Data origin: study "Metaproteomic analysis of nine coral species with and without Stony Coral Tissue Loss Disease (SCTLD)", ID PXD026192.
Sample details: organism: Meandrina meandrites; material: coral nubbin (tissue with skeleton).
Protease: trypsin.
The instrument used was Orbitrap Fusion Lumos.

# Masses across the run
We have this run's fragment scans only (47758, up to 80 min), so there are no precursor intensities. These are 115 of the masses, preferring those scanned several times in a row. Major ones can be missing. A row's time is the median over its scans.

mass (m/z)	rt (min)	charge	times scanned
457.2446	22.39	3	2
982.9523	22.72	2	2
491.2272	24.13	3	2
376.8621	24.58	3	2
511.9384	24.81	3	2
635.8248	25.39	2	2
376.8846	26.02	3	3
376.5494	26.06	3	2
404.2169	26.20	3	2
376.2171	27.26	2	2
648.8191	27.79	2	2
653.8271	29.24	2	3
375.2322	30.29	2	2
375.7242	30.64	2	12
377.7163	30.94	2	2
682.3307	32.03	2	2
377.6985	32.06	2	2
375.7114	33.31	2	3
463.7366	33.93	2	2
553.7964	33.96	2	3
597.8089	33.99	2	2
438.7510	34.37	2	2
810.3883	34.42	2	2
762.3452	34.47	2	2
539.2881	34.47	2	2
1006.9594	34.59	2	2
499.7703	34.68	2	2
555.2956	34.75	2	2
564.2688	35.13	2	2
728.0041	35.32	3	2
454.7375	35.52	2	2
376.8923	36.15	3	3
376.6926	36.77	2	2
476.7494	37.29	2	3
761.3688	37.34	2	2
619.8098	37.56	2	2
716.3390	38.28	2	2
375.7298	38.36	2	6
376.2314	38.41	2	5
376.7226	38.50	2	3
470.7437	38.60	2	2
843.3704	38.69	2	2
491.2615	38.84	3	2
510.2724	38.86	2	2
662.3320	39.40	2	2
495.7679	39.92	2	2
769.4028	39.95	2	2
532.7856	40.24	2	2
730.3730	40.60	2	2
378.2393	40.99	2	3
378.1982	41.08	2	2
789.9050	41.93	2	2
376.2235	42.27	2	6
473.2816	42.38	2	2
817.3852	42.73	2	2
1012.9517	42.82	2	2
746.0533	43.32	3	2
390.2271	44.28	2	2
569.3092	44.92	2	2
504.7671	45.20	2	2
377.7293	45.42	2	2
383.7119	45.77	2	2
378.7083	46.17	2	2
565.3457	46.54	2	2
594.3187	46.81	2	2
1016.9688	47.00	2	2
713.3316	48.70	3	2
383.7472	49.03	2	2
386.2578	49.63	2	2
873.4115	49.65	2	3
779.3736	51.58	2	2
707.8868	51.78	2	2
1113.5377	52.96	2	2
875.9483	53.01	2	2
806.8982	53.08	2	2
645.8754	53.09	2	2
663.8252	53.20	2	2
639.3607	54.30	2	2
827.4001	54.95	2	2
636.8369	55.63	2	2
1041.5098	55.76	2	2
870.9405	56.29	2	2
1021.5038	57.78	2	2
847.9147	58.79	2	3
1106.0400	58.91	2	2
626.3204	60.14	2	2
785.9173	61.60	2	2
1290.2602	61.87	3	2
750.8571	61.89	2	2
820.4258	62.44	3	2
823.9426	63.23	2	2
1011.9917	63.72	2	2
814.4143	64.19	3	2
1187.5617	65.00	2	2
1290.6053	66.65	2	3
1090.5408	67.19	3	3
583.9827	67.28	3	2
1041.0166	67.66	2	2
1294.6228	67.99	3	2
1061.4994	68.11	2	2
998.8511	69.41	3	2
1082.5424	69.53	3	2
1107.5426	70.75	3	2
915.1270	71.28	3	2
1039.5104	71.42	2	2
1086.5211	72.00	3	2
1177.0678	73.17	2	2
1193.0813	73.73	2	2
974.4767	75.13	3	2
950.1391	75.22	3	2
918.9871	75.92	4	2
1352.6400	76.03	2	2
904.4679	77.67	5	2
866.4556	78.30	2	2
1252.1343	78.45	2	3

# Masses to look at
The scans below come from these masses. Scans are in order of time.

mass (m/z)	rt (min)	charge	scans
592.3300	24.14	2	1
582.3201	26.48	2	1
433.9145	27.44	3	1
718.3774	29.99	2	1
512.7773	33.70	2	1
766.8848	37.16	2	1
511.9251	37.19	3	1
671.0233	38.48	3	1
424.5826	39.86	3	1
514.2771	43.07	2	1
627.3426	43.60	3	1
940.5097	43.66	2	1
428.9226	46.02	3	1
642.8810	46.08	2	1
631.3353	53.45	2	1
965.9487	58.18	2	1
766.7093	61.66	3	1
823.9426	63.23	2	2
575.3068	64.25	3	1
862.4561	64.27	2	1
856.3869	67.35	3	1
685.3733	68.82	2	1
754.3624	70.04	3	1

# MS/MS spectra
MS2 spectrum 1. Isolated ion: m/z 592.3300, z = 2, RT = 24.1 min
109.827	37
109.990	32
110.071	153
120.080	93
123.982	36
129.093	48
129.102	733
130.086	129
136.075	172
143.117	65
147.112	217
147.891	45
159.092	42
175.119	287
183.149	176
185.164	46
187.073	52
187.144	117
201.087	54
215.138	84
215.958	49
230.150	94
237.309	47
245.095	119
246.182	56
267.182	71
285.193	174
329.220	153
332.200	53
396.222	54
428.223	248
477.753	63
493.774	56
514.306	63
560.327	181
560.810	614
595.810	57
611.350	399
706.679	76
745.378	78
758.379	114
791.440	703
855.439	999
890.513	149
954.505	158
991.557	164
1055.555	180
Peak identities: {"y1 +R": 175.119, "y5": 611.350, "y6 +M[Oxidation]": 758.379, "y7 +P": 855.439, "y7^2": 428.223, "y8 +V": 954.505, "y8^2": 477.753, "y9 +T": 1055.555, "b2 +KT": 230.150, "b3 +V": 329.220, "y7-CH4SO": 791.440, "y7-CH4SO^2": 396.222, "y8-CH4SO": 890.513, "y9-CH4SO": 991.557, "parent-CH4SO^2": 560.327}
Proposed sequence: KTVPM[Oxidation]PPIER
Certainty: 0.99

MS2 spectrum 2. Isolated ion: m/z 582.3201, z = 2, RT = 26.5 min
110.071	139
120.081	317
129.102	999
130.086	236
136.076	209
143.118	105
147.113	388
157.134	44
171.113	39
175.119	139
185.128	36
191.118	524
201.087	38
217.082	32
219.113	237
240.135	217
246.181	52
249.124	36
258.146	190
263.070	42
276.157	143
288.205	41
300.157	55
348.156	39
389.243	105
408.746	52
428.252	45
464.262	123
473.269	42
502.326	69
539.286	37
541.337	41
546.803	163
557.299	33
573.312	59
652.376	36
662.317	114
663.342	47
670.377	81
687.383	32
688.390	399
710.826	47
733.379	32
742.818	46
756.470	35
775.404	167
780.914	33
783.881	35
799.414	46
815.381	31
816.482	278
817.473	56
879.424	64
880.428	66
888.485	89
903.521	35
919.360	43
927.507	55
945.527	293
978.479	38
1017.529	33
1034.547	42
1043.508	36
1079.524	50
Peak identities: {"y1 +K": 147.113, "y2 +E": 276.157, "y3 +L": 389.243, "y4 +I": 502.326, "y6 +GE": 688.390, "y7 +K": 816.482, "y7^2": 408.746, "y8 +E": 945.527, "y8^2": 473.269, "y9^2 +F": 546.803, "b2 +AF": 219.113, "b3 +E": 348.156, "b6 +KGE": 662.317, "b7 +I": 775.404, "b8 +L": 888.485, "b9 +E": 1017.529, "y1-H2O": 129.102, "y1-NH3": 130.086, "y2-H2O": 258.146, "y6-H2O": 670.377, "y8-H2O^2": 464.262, "a2": 191.118, "parent-H2O^2": 573.312, "int GEI": 300.157, "int KGEI": 428.252, "imm F": 120.081}
Proposed sequence: AFEKGEILEK
Certainty: 0.99

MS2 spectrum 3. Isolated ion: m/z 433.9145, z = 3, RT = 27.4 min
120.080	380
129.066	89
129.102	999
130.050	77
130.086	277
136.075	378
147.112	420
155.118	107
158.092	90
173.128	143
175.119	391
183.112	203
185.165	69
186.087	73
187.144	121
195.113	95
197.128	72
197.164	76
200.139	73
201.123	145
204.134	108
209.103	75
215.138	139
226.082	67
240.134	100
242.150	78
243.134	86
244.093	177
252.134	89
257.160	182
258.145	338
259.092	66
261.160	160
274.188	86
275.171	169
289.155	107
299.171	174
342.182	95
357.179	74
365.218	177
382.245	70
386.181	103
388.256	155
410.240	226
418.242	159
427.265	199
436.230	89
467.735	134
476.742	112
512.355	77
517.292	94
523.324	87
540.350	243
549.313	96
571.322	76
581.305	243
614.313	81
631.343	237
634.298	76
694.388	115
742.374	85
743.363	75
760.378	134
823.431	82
Peak identities: {"y1 +K": 147.112, "y2 +Q": 275.171, "y3 +I": 388.256, "y4 +E": 517.292, "y5 +N": 631.343, "y6 +E": 760.378, "b4": 427.265, "b5 +L": 540.350, "y1-H2O": 129.102, "y1-NH3": 130.086, "y2-H2O": 257.160, "y2-NH3": 258.145, "y5-NH3": 614.313, "y6-H2O": 742.374, "y6-NH3": 743.363, "b4-NH3": 410.240, "b5-NH3": 523.324, "a5": 512.355, "int LGQ": 299.171, "int LEN": 357.179}
Proposed sequence: KLGQLENEIQK
Certainty: 0.99

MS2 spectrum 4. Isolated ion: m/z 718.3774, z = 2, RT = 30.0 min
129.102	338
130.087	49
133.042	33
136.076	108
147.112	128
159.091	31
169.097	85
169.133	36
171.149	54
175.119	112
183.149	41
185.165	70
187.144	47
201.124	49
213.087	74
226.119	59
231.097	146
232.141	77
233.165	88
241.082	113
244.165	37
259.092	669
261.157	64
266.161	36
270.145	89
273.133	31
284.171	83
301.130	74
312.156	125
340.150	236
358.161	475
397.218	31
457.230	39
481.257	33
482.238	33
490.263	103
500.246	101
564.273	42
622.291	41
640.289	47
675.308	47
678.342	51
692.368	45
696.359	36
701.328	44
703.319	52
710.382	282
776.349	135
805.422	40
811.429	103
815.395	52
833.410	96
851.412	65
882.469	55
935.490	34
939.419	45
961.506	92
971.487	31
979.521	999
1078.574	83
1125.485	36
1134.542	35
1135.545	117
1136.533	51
Peak identities: {"y1 +K": 147.112, "y2 +H": 284.171, "y4 +SE": 500.246, "y6 +PI": 710.382, "y7 +T": 811.429, "y8 +A": 882.469, "y9 +P": 979.521, "y9^2": 490.263, "b2 +EE": 259.092, "b3 +V": 358.161, "b4 +V": 457.230, "y1-H2O": 129.102, "y1-NH3": 130.087, "y2-H2O": 266.161, "y4-H2O": 482.238, "y6-H2O": 692.368, "y7-H2O^2": 397.218, "y9-H2O": 961.506, "y9-H2O^2": 481.257, "b2-H2O": 241.082, "b3-H2O": 340.150, "a2": 231.097, "int PA": 169.097, "int IS": 201.124, "int PAT": 270.145, "int PISEH": 564.273}
Proposed sequence: EEVVPATPISEHK
Certainty: 0.99

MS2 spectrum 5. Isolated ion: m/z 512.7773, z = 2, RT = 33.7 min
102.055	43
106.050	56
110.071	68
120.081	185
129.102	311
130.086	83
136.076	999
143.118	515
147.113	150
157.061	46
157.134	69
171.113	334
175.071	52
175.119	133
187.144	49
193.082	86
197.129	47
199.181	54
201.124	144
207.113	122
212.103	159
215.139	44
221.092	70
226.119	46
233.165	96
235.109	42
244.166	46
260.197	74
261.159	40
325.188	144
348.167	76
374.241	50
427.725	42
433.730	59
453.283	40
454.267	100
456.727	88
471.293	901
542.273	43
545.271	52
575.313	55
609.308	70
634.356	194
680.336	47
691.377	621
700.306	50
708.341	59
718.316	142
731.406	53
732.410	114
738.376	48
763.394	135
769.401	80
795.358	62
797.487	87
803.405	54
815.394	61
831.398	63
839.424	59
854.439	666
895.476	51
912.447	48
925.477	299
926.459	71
Peak identities: {"y1 +K": 147.113, "y2 +L": 260.197, "y3 +N": 374.241, "y4 +P": 471.293, "y5 +Y": 634.356, "y6 +G": 691.377, "y7 +Y": 854.439, "y7^2": 427.725, "y8 +A": 925.477, "b2 +VA": 171.113, "y1-H2O": 129.102, "y1-NH3": 130.086, "y4-H2O": 453.283, "y4-NH3": 454.267, "a2": 143.118, "int AY-CO": 207.113, "int PN": 212.103, "int YG": 221.092, "int AY": 235.109, "int PNL": 325.188, "imm Y": 136.076}
Proposed sequence: VAYGYPNLK
Certainty: 0.99

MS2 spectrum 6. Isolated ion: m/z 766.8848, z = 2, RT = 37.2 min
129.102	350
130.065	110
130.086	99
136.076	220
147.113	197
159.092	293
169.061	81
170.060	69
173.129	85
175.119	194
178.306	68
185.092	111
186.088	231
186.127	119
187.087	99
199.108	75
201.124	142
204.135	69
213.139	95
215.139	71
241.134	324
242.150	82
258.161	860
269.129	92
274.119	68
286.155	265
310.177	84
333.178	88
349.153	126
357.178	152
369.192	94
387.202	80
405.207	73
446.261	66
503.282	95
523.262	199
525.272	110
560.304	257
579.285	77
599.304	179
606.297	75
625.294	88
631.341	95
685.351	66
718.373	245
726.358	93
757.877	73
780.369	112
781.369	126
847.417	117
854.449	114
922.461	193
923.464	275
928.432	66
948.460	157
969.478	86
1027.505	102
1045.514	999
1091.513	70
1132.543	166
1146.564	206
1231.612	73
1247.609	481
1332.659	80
Peak identities: {"y1 +R": 175.119, "y4 +QFE": 579.285, "y5 +F": 726.358, "y6 +K": 854.449, "y7 +D": 969.478, "y8 +Y": 1132.543, "y9 +V": 1231.612, "y10 +T": 1332.659, "imm Y": 136.076}
Proposed sequence: QATVYDKFQFER via the M+1 peak
Certainty: 0.90

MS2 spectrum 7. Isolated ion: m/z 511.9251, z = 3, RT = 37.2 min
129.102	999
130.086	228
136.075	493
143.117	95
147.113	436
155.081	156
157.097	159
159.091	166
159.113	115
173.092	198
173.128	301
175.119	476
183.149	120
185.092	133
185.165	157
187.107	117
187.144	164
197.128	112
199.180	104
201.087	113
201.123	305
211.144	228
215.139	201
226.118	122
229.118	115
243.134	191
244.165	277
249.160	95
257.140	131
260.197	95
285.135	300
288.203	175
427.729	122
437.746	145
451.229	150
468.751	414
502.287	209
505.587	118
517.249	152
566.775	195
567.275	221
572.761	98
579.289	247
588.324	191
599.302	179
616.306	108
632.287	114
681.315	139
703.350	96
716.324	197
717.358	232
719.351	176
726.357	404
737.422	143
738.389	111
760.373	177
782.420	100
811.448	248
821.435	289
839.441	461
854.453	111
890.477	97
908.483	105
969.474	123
Peak identities: {"y1 +R": 175.119, "y3 +FE": 451.229, "y3^2": 226.118, "y4 +Q": 579.289, "y5 +F": 726.357, "y6 +K": 854.453, "y6^2": 427.729, "y7 +D": 969.474, "y8^2 +Y": 566.775, "y9^2 +V": 616.306, "imm Y": 136.075, "y8^2 iso1": 567.275}
Proposed sequence: QATVYDKFQFER via the M+2 peak
Certainty: 0.95

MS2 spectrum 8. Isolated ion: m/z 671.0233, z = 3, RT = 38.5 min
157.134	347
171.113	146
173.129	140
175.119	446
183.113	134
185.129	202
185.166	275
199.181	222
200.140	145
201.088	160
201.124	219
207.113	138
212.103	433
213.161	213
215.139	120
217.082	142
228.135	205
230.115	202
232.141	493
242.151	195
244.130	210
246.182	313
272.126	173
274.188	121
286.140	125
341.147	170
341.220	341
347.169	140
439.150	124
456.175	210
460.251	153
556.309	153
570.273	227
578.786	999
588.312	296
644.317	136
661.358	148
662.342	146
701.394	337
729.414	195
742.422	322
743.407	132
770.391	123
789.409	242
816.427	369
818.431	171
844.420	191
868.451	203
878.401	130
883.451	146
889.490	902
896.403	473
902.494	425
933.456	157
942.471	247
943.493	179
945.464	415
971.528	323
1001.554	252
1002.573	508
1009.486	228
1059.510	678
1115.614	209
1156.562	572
Peak identities: {"y2 +VK": 246.182, "y6": 742.422, "y7 +F": 889.490, "y8 +I": 1002.573, "y15^2": 868.451, "b8": 896.403, "b9 +I": 1009.486, "b13^2": 770.391, "b15^2 +PE": 883.451, "b8-H2O": 878.401}
Proposed sequence: KFTSTDTDIIFNRPEVK
Certainty: 0.90

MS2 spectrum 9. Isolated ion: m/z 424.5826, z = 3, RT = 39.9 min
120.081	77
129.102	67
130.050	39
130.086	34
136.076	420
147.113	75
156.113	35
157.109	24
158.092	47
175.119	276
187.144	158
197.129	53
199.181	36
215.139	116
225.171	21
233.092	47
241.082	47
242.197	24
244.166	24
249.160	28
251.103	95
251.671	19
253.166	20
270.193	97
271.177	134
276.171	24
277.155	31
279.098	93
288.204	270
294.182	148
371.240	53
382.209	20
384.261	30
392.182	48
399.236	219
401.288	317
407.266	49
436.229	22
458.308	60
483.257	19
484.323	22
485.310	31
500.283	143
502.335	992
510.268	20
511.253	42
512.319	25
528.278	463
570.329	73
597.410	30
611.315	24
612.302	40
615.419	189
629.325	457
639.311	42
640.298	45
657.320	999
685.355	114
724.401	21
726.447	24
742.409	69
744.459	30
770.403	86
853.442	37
Peak identities: {"y1 +K": 147.113, "y4 +NKL": 502.335, "y4^2": 251.671, "y5 +I": 615.419, "y6 +E": 744.459, "b3 +ELR": 399.236, "b4 +E": 528.278, "b5 +E": 657.320, "b6 +I": 770.403, "y1-H2O": 129.102, "y1-NH3": 130.086, "y4-H2O": 484.323, "y4-NH3": 485.310, "y6-H2O": 726.447, "b3-NH3": 382.209, "b4-H2O": 510.268, "b4-NH3": 511.253, "b5-H2O": 639.311, "b5-NH3": 640.298, "a2": 215.139, "a3": 371.240, "a4": 500.283, "a5": 629.325, "a6": 742.409, "int LR-CO": 242.197, "int LR": 270.193}
Proposed sequence: ELREEINKLK
Certainty: 0.99

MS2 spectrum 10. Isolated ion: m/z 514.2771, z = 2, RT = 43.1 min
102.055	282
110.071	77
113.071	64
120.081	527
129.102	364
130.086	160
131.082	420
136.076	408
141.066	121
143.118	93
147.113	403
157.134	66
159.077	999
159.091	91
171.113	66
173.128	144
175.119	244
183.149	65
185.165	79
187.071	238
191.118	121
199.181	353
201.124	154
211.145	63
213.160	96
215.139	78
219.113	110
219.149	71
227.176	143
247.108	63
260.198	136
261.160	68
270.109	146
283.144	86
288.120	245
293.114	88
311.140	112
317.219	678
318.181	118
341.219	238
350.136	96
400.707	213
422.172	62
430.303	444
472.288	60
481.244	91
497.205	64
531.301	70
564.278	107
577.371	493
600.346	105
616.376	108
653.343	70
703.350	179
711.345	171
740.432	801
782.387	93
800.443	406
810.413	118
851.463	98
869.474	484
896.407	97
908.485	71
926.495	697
Peak identities: {"y1 +K": 147.113, "y2 +L": 260.198, "y3 +G": 317.219, "y4 +I": 430.303, "y5 +F": 577.371, "y6 +Y": 740.432, "y7 +E": 869.474, "y8 +G": 926.495, "b2 +TG": 159.077, "b3 +E": 288.120, "y1-H2O": 129.102, "y1-NH3": 130.086, "y7-H2O": 851.463, "y8-H2O": 908.485, "b2-H2O": 141.066, "b3-H2O": 270.109, "a2": 131.082, "int IG-CO": 143.118, "int IG": 171.113, "int GE": 187.071, "int FI": 261.160, "int YF-CO": 283.144, "int EY": 293.114, "int YF": 311.140, "int FIG": 318.181, "int GEY": 350.136, "int YFIG": 481.244, "int GEYF": 497.205, "imm E": 102.055, "imm F": 120.081, "imm Y": 136.076}
Proposed sequence: TGEYFIGLK
Certainty: 0.99

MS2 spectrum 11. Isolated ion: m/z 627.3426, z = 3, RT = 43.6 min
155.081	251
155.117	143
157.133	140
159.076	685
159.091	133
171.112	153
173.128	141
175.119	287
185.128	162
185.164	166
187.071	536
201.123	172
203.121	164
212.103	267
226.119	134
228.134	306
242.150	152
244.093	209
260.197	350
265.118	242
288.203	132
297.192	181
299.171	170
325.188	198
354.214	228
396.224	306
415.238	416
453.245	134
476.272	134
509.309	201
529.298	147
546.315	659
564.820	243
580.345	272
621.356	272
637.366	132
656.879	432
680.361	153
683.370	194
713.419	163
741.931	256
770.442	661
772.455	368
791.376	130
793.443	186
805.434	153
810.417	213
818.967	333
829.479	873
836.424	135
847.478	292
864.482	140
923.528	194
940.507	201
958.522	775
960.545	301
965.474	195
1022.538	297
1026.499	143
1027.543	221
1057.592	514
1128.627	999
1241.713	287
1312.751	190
Peak identities: {"y2 +IK": 260.197, "y4 +SE": 476.272, "y7 +PAK": 772.455, "y8 +G": 829.479, "y8^2": 415.238, "y9 +E": 958.522, "y10 +V": 1057.592, "y10^2": 529.298, "y11 +A": 1128.627, "y11^2": 564.820, "y12 +I": 1241.713, "y12^2": 621.356, "y13 +A": 1312.751, "y13^2": 656.879, "y14^2 +L": 713.419, "y15^2 +G": 741.931, "y16^2 +G": 770.442, "y17^2 +P": 818.967, "y17^3": 546.315, "y18^2 +G": 847.478, "b2 +DA": 187.071, "b3 +G": 244.093, "y9-H2O": 940.507, "a2": 159.076, "int GP": 155.081, "int LA-CO": 157.133, "int GL": 171.112, "int LA": 185.128, "int GPG": 212.103, "int AGP": 226.119, "int GGL": 228.134, "int GLA": 242.150, "int PAK": 297.192, "int GGLA": 299.171, "int PGGL": 325.188, "int GPAK": 354.214, "int PGGLA": 396.224, "int PGGLAI": 509.309}
Proposed sequence: DAGPGGLAIAVEGPAKSEIK
Certainty: 0.99

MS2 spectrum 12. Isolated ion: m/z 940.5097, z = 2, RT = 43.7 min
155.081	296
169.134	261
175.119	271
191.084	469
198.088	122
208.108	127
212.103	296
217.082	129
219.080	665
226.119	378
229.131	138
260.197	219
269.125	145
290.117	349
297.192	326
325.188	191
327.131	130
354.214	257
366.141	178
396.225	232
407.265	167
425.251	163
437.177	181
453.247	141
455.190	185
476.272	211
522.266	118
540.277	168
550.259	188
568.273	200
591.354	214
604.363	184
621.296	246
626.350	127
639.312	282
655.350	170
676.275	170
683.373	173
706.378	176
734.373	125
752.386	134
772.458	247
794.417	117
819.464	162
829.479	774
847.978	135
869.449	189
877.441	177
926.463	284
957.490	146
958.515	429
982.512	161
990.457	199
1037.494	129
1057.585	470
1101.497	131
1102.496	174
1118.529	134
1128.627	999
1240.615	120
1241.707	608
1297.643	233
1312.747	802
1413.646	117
The same neutral mass as scan 11, in a different charge state and at about the same time. The peaks in common include that scan's y4, y7, y8, y9, y10, y11, y12 and y13.
Peak identities: {"y2 +IK": 260.197, "y4 +SE": 476.272, "y5 +K": 604.363, "y7 +PA": 772.458, "y8 +G": 829.479, "y9 +E": 958.515, "y10 +V": 1057.585, "y11 +A": 1128.627, "y12 +I": 1241.707, "y13 +A": 1312.747, "b6": 455.190, "b7 +L": 568.273, "b8 +A": 639.312, "b9 +I": 752.386, "b6-H2O": 437.177, "b7-H2O": 550.259, "b8-H2O": 621.296, "b9-H2O": 734.373, "a7": 540.277, "int GP": 155.081, "int GPG": 212.103, "int SE": 217.082, "int AGP": 226.119, "int GPGG": 269.125, "int PAK": 297.192, "int PGGL": 325.188, "int GPAK": 354.214, "int PGGLA": 396.225, "int PAKSEI": 626.350}
Proposed sequence: DAGPGGLAIAVEGPAKSEIK
Certainty: 0.99

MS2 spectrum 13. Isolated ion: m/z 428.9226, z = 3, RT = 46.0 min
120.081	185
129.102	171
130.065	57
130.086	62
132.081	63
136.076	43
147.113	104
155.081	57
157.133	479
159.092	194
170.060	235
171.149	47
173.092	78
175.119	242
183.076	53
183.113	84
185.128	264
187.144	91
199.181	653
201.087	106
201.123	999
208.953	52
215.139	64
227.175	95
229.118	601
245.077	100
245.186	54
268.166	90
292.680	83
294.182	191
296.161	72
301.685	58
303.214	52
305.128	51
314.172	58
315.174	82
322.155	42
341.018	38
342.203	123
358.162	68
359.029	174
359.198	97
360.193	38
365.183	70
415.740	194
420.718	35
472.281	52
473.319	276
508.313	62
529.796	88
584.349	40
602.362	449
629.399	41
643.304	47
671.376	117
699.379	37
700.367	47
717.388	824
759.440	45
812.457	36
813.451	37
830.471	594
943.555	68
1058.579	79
Peak identities: {"y1 +R": 175.119, "y2 +K": 303.214, "y4 +GL": 473.319, "y5 +E": 602.362, "y5^2": 301.685, "y6 +D": 717.388, "y6^2": 359.198, "y7 +L": 830.471, "y7^2": 415.740, "y8 +L": 943.555, "y8^2": 472.281, "y9 +D": 1058.579, "y9^2": 529.796, "b2 +LI": 227.175, "b3 +D": 342.203, "y5-H2O": 584.349, "y5-H2O^2": 292.680, "y6-H2O": 699.379, "y6-NH3": 700.367, "y7-H2O": 812.457, "y7-NH3": 813.451, "a2": 199.181, "int ID-CO": 201.123, "int ID": 229.118, "int DE": 245.077, "int LDE": 358.162}
Proposed sequence: LIDLLDEGLKR
Certainty: 0.99

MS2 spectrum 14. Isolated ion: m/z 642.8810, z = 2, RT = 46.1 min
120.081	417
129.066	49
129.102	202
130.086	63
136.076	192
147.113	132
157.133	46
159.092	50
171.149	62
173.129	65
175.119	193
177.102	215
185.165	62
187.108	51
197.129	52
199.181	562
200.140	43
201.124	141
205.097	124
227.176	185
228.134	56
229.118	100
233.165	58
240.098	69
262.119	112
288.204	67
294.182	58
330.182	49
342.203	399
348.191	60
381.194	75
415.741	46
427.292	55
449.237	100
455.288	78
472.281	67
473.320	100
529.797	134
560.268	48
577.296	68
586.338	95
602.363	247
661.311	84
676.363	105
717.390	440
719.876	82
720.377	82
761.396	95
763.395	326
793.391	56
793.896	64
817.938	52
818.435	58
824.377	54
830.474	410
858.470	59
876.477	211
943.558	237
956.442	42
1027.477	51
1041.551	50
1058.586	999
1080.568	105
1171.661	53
Same neutral mass as scan 13, in a different charge state and at about the same time. The peaks in common include scan 13's y5, y6, y7, y7^2, y8, y8^2, y9 and y9^2.
Peak identities: {"y1 +R": 175.119, "y4 +GLK": 473.320, "y5 +E": 602.363, "y6 +D": 717.390, "y7 +L": 830.474, "y7^2": 415.741, "y8 +L": 943.558, "y8^2": 472.281, "y9 +D": 1058.586, "y9^2": 529.797, "y10 +I": 1171.661, "y10^2": 586.338, "b2 +LI": 227.176, "b3 +D": 342.203, "b4 +L": 455.288, "y9-NH3": 1041.551, "a2": 199.181, "a4": 427.292, "int ID-CO": 201.124, "int ID": 229.118}
Proposed sequence: LIDLLDEGLKR
Certainty: 0.99

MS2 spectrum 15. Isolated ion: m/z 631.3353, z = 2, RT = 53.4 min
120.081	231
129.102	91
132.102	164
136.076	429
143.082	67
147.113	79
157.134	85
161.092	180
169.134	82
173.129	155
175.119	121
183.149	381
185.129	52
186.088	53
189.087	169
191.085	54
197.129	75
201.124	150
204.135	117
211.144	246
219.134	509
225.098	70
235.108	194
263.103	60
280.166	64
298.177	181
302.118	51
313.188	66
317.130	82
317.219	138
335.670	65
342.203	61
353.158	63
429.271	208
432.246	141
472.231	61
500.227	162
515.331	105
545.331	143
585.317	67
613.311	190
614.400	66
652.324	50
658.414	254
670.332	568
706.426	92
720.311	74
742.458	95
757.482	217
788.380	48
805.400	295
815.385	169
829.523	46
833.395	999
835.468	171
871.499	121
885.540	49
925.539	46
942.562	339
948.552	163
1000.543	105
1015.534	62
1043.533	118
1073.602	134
Peak identities: {"y1 +L": 132.102, "y2 +S": 219.134, "y4 +PI": 429.271, "b2 +HS": 225.098, "b3 +Q": 353.158, "b4 +F": 500.227, "b5 +I": 613.311, "b6 +G": 670.332, "b6^2": 335.670, "b7 +Y": 833.395, "b9 +PI": 1043.533, "y2-H2O": 201.124, "b6-H2O": 652.324, "b7-H2O": 815.385, "a4": 472.231, "a5": 585.317, "a7": 805.400, "a9": 1015.534, "int PI-CO": 183.149, "int PI": 211.144, "int PIS-H2O": 280.166, "int PIS": 298.177, "imm F": 120.081, "imm Y": 136.076}
Proposed sequence: HSQFIGYPISL
Certainty: 0.99

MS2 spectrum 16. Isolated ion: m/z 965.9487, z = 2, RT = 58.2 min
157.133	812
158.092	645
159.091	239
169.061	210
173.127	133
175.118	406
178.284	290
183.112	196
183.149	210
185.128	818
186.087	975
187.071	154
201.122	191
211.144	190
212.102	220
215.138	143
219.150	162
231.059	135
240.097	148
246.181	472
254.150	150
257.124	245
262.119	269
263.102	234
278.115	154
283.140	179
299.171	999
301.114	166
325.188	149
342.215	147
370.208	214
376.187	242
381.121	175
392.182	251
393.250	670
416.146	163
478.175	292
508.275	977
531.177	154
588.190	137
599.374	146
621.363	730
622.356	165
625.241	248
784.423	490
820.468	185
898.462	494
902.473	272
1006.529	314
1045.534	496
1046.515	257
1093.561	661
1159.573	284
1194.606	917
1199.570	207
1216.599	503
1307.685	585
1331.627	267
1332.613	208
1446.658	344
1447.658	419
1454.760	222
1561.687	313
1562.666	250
Peak identities: {"y2 +VK": 246.181, "y3 +F": 393.250, "y4 +D": 508.275, "y5 +L": 621.363, "y6 +Y": 784.423, "y7 +N": 898.462, "y8 +F": 1045.534, "y9 +N": 1159.573, "y10 +G": 1216.599, "y11 +D": 1331.627, "y12 +D": 1446.658, "y13 +D": 1561.687, "b2 +LA": 185.128, "b3 +N": 299.171, "b4 +A": 370.208, "y10-NH3": 1199.570, "a2": 157.133, "a4": 342.215, "int AN-CO": 158.092, "int AN": 186.087, "int AD": 187.071, "int DD": 231.059, "int ANA": 257.124, "int NF": 262.119, "int DF": 263.102, "int NY": 278.115, "int NAD": 301.114, "int LDF": 376.187, "int YLD": 392.182, "y12 iso1": 1447.658}
Proposed sequence: LANADDDGNFNYLDFVK
Certainty: 0.99

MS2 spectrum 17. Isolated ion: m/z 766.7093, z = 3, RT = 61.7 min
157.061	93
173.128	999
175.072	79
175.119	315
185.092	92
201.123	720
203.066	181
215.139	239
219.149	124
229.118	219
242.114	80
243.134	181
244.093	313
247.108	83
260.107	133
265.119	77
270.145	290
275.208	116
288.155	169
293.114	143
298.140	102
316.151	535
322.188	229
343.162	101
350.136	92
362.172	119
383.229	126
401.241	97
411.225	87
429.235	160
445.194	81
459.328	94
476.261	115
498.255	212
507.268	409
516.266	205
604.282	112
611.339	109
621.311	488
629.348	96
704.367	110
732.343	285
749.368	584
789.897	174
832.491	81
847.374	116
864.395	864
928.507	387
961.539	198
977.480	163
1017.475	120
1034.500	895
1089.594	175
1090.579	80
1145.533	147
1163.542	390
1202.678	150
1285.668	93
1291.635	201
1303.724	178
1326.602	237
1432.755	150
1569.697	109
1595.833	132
Peak identities: {"y1 +R": 175.119, "y2 +F": 322.188, "y4 +GQ": 507.268, "y5 +N": 621.311, "y6 +Q": 749.368, "y7 +N[Deamidated]": 864.395, "y8 +L": 977.480, "y9 +G": 1034.500, "y10 +E": 1163.542, "y11 +Y": 1326.602, "y13 +DQ": 1569.697, "b2 +SL": 201.123, "b3 +S": 288.155, "b4 +L": 401.241, "b5 +D": 516.266, "b6 +I": 629.348, "y5-NH3": 604.282, "y6-NH3": 732.343, "y7-NH3": 847.374, "y9-NH3": 1017.475, "y10-H2O": 1145.533, "b3-H2O": 270.145, "b4-H2O": 383.229, "b5-H2O": 498.255, "b6-H2O": 611.339, "a2": 173.128, "int LD": 229.118, "int DQ": 244.093, "int YE-CO": 265.119, "int YE": 293.114, "int SLD-H2O": 298.140, "int SLD": 316.151, "int VDQ": 343.162, "int YEG": 350.136, "int LSLD": 429.235}
Proposed sequence: SLSLDIVDQYEGLN[Deamidated]QNGQFR via the M+1 peak
Certainty: 0.90

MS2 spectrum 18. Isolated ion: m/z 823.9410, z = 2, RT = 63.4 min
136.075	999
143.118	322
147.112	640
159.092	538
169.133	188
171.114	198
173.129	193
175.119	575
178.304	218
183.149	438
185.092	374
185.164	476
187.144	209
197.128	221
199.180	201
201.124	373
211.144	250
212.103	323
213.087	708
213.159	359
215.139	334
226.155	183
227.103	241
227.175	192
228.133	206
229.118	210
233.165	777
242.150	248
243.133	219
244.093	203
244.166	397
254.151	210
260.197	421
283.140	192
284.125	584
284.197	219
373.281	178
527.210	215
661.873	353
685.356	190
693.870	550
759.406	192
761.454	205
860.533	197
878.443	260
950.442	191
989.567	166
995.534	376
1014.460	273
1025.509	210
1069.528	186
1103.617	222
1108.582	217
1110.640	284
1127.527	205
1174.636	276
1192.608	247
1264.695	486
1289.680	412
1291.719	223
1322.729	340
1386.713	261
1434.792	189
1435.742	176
Peak identities: no assignments
Proposed sequence: none found

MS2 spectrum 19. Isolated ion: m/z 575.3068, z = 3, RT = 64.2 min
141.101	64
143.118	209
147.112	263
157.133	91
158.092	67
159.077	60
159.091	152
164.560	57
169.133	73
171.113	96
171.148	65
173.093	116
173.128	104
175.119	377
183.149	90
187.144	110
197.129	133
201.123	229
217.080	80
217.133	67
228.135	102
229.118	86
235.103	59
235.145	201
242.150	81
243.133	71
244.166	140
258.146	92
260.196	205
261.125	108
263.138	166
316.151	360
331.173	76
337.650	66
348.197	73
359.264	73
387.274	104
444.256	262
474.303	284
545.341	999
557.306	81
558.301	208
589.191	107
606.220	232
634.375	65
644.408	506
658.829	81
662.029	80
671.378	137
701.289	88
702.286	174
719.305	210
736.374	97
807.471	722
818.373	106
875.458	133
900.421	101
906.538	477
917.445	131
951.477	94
Peak identities: {"y1 +R": 175.119, "y3 +LV": 387.274, "y4 +S": 474.303, "y5 +A": 545.341, "y6 +V": 644.408, "y7 +Y": 807.471, "y8 +V": 906.538, "b5": 606.220, "b6 +L": 719.305, "b7 +V": 818.373, "b8 +V": 917.445, "y1-NH3": 158.092, "b5-NH3": 589.191, "b6-H2O": 701.289, "b6-NH3": 702.286, "b8-NH3": 900.421, "int VA-CO": 143.118, "int AS": 159.077, "int VA": 171.113, "int SL-CO": 173.128, "int SL": 201.123, "int VY-CO": 235.145, "int VAS": 258.146, "int M[Oxidation]L": 261.125, "int VY": 263.138}
Proposed sequence: TNDQM[Oxidation]LVVYVASLVR
Certainty: 0.99

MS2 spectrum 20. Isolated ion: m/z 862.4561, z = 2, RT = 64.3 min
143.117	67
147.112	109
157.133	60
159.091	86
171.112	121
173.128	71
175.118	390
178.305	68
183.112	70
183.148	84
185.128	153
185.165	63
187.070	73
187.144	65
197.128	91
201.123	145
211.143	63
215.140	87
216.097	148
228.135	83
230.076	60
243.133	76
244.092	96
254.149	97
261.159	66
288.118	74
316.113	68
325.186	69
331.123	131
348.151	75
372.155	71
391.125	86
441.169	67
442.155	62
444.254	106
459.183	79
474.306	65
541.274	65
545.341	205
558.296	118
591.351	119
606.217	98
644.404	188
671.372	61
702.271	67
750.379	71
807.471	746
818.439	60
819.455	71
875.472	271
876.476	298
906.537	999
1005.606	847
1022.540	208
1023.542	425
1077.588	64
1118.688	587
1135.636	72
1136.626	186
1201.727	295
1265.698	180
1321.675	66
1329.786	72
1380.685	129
Same neutral mass as scan 19, at another charge and at about the same time. Shared peaks include that scan's b5, y1, y4, y5, y6, y7 and y8.
Peak identities: {"y1 +R": 175.118, "y4 +SLV": 474.306, "y5 +A": 545.341, "y6 +V": 644.404, "y7 +Y": 807.471, "y8 +V": 906.537, "y9 +V": 1005.606, "y10 +L": 1118.688, "b2 +TN": 216.097, "b3 +D": 331.123, "b4 +Q": 459.183, "b5 +M[Oxidation]": 606.217, "y11-CH4SO": 1201.727, "y12-CH4SO": 1329.786, "b4-H2O": 441.169, "b4-NH3": 442.155, "b6-NH3": 702.271, "int VA-CO": 143.117, "int VA": 171.112, "int SL-CO": 173.128, "int SL-H2O": 183.112, "int SL": 201.123, "int ND": 230.076, "int DQ": 244.092, "int DQM[Oxidation]": 391.125}
Proposed sequence: TNDQM[Oxidation]LVVYVASLVR
Certainty: 0.99

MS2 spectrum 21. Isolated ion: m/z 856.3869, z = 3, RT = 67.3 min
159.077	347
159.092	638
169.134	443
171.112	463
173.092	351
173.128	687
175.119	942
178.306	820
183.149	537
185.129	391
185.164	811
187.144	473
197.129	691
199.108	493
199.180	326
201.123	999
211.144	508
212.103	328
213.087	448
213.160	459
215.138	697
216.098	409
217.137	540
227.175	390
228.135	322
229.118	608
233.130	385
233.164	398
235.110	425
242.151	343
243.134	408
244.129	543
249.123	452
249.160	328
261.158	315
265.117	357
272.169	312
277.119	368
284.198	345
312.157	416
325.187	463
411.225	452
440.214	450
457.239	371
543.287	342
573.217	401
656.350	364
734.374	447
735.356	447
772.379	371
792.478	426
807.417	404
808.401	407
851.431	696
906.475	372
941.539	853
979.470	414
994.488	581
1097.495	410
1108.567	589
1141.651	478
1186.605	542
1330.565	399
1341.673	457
Peak identities: no assignments
Proposed sequence: no confident match

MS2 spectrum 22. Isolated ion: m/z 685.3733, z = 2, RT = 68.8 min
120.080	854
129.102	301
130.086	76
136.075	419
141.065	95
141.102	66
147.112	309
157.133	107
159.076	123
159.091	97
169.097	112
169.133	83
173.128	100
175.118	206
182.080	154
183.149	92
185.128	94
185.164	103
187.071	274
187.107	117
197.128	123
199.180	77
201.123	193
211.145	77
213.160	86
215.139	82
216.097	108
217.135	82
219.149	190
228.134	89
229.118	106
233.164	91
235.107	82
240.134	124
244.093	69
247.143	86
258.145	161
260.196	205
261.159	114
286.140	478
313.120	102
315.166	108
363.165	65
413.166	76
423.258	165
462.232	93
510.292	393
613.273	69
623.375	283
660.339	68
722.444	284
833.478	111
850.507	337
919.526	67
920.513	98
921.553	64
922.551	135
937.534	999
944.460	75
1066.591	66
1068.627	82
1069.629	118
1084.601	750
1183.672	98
Peak identities: {"y1 +K": 147.112, "y2 +L": 260.196, "y3 +Y": 423.258, "y4 +S": 510.292, "y5 +L": 623.375, "y6 +V": 722.444, "y7 +Q": 850.507, "y8 +S": 937.534, "y9 +F": 1084.601, "y10 +V": 1183.672, "b2 +AD": 187.071, "b3 +V": 286.140, "y1-H2O": 129.102, "y1-NH3": 130.086, "y7-NH3": 833.478, "y8-H2O": 919.526, "y8-NH3": 920.513, "y9-H2O": 1066.591, "a2": 159.076, "a3": 258.145, "int LS-CO": 173.128, "int VL-CO": 185.164, "int LS": 201.123, "int VL": 213.160, "int SQ": 216.097, "int VF-CO": 219.149, "int QV": 228.134, "int FS": 235.107, "int VF": 247.143, "int SQV": 315.166, "int FSQ": 363.165, "int VFSQ": 462.232, "imm F": 120.080, "imm Y": 136.075}
Proposed sequence: ADVFSQVLSYLK
Certainty: 0.99

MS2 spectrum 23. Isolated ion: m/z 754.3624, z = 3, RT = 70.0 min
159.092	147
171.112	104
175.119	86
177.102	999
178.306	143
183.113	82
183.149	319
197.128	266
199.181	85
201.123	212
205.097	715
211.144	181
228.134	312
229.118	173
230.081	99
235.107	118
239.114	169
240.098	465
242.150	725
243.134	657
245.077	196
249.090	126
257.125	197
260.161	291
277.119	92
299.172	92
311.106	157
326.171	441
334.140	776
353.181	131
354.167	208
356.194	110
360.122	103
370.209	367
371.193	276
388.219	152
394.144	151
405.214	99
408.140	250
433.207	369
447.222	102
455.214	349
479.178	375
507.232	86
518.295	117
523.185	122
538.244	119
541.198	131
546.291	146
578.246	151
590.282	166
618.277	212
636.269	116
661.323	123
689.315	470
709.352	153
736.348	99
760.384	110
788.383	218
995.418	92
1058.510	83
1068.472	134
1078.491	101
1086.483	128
Peak identities: {"y2 +QL": 260.161, "y3 +Q": 388.219, "b2 +GF": 205.097, "b3 +E": 334.140, "b4 +V": 433.207, "b5 +L": 546.291, "b6 +Y": 709.352, "b9 +M[Oxidation]TE": 1086.483, "y2-H2O": 242.150, "y2-NH3": 243.134, "y3-H2O": 370.209, "y3-NH3": 371.193, "b9-H2O": 1068.472, "a2": 177.102, "a4": 405.214, "a5": 518.295, "int AVQ": 299.172, "int PID": 326.171, "int VQQ": 356.194, "int DEY": 408.140, "int EPID": 455.214, "int DEYA": 479.178, "int YM[Oxidation]TE": 541.198, "int PIDEY": 618.277, "int PIDEYA": 689.315}
Proposed sequence: GFEVLYM[Oxidation]TEPIDEYAVQQL
Certainty: 0.90

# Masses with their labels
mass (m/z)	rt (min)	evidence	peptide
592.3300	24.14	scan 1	KTVPM[Oxidation]PPIER
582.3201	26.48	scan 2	AFEKGEILEK
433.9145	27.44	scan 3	KLGQLENEIQK
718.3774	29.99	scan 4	EEVVPATPISEHK
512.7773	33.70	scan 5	VAYGYPNLK
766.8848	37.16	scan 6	QATVYDKFQFER via the M+1 peak
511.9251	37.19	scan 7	QATVYDKFQFER via the M+2 peak
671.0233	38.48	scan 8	KFTSTDTDIIFNRPEVK
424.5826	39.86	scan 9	ELREEINKLK
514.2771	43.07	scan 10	TGEYFIGLK
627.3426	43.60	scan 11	DAGPGGLAIAVEGPAKSEIK
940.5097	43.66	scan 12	DAGPGGLAIAVEGPAKSEIK
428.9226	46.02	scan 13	LIDLLDEGLKR
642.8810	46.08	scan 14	LIDLLDEGLKR
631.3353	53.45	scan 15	HSQFIGYPISL
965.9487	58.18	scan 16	LANADDDGNFNYLDFVK
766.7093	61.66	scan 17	SLSLDIVDQYEGLN[Deamidated]QNGQFR via the M+1 peak
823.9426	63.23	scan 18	unassigned
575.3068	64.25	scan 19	TNDQM[Oxidation]LVVYVASLVR
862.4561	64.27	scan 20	TNDQM[Oxidation]LVVYVASLVR
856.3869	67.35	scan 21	unassigned
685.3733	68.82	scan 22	ADVFSQVLSYLK
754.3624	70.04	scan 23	GFEVLYM[Oxidation]TEPIDEYAVQQL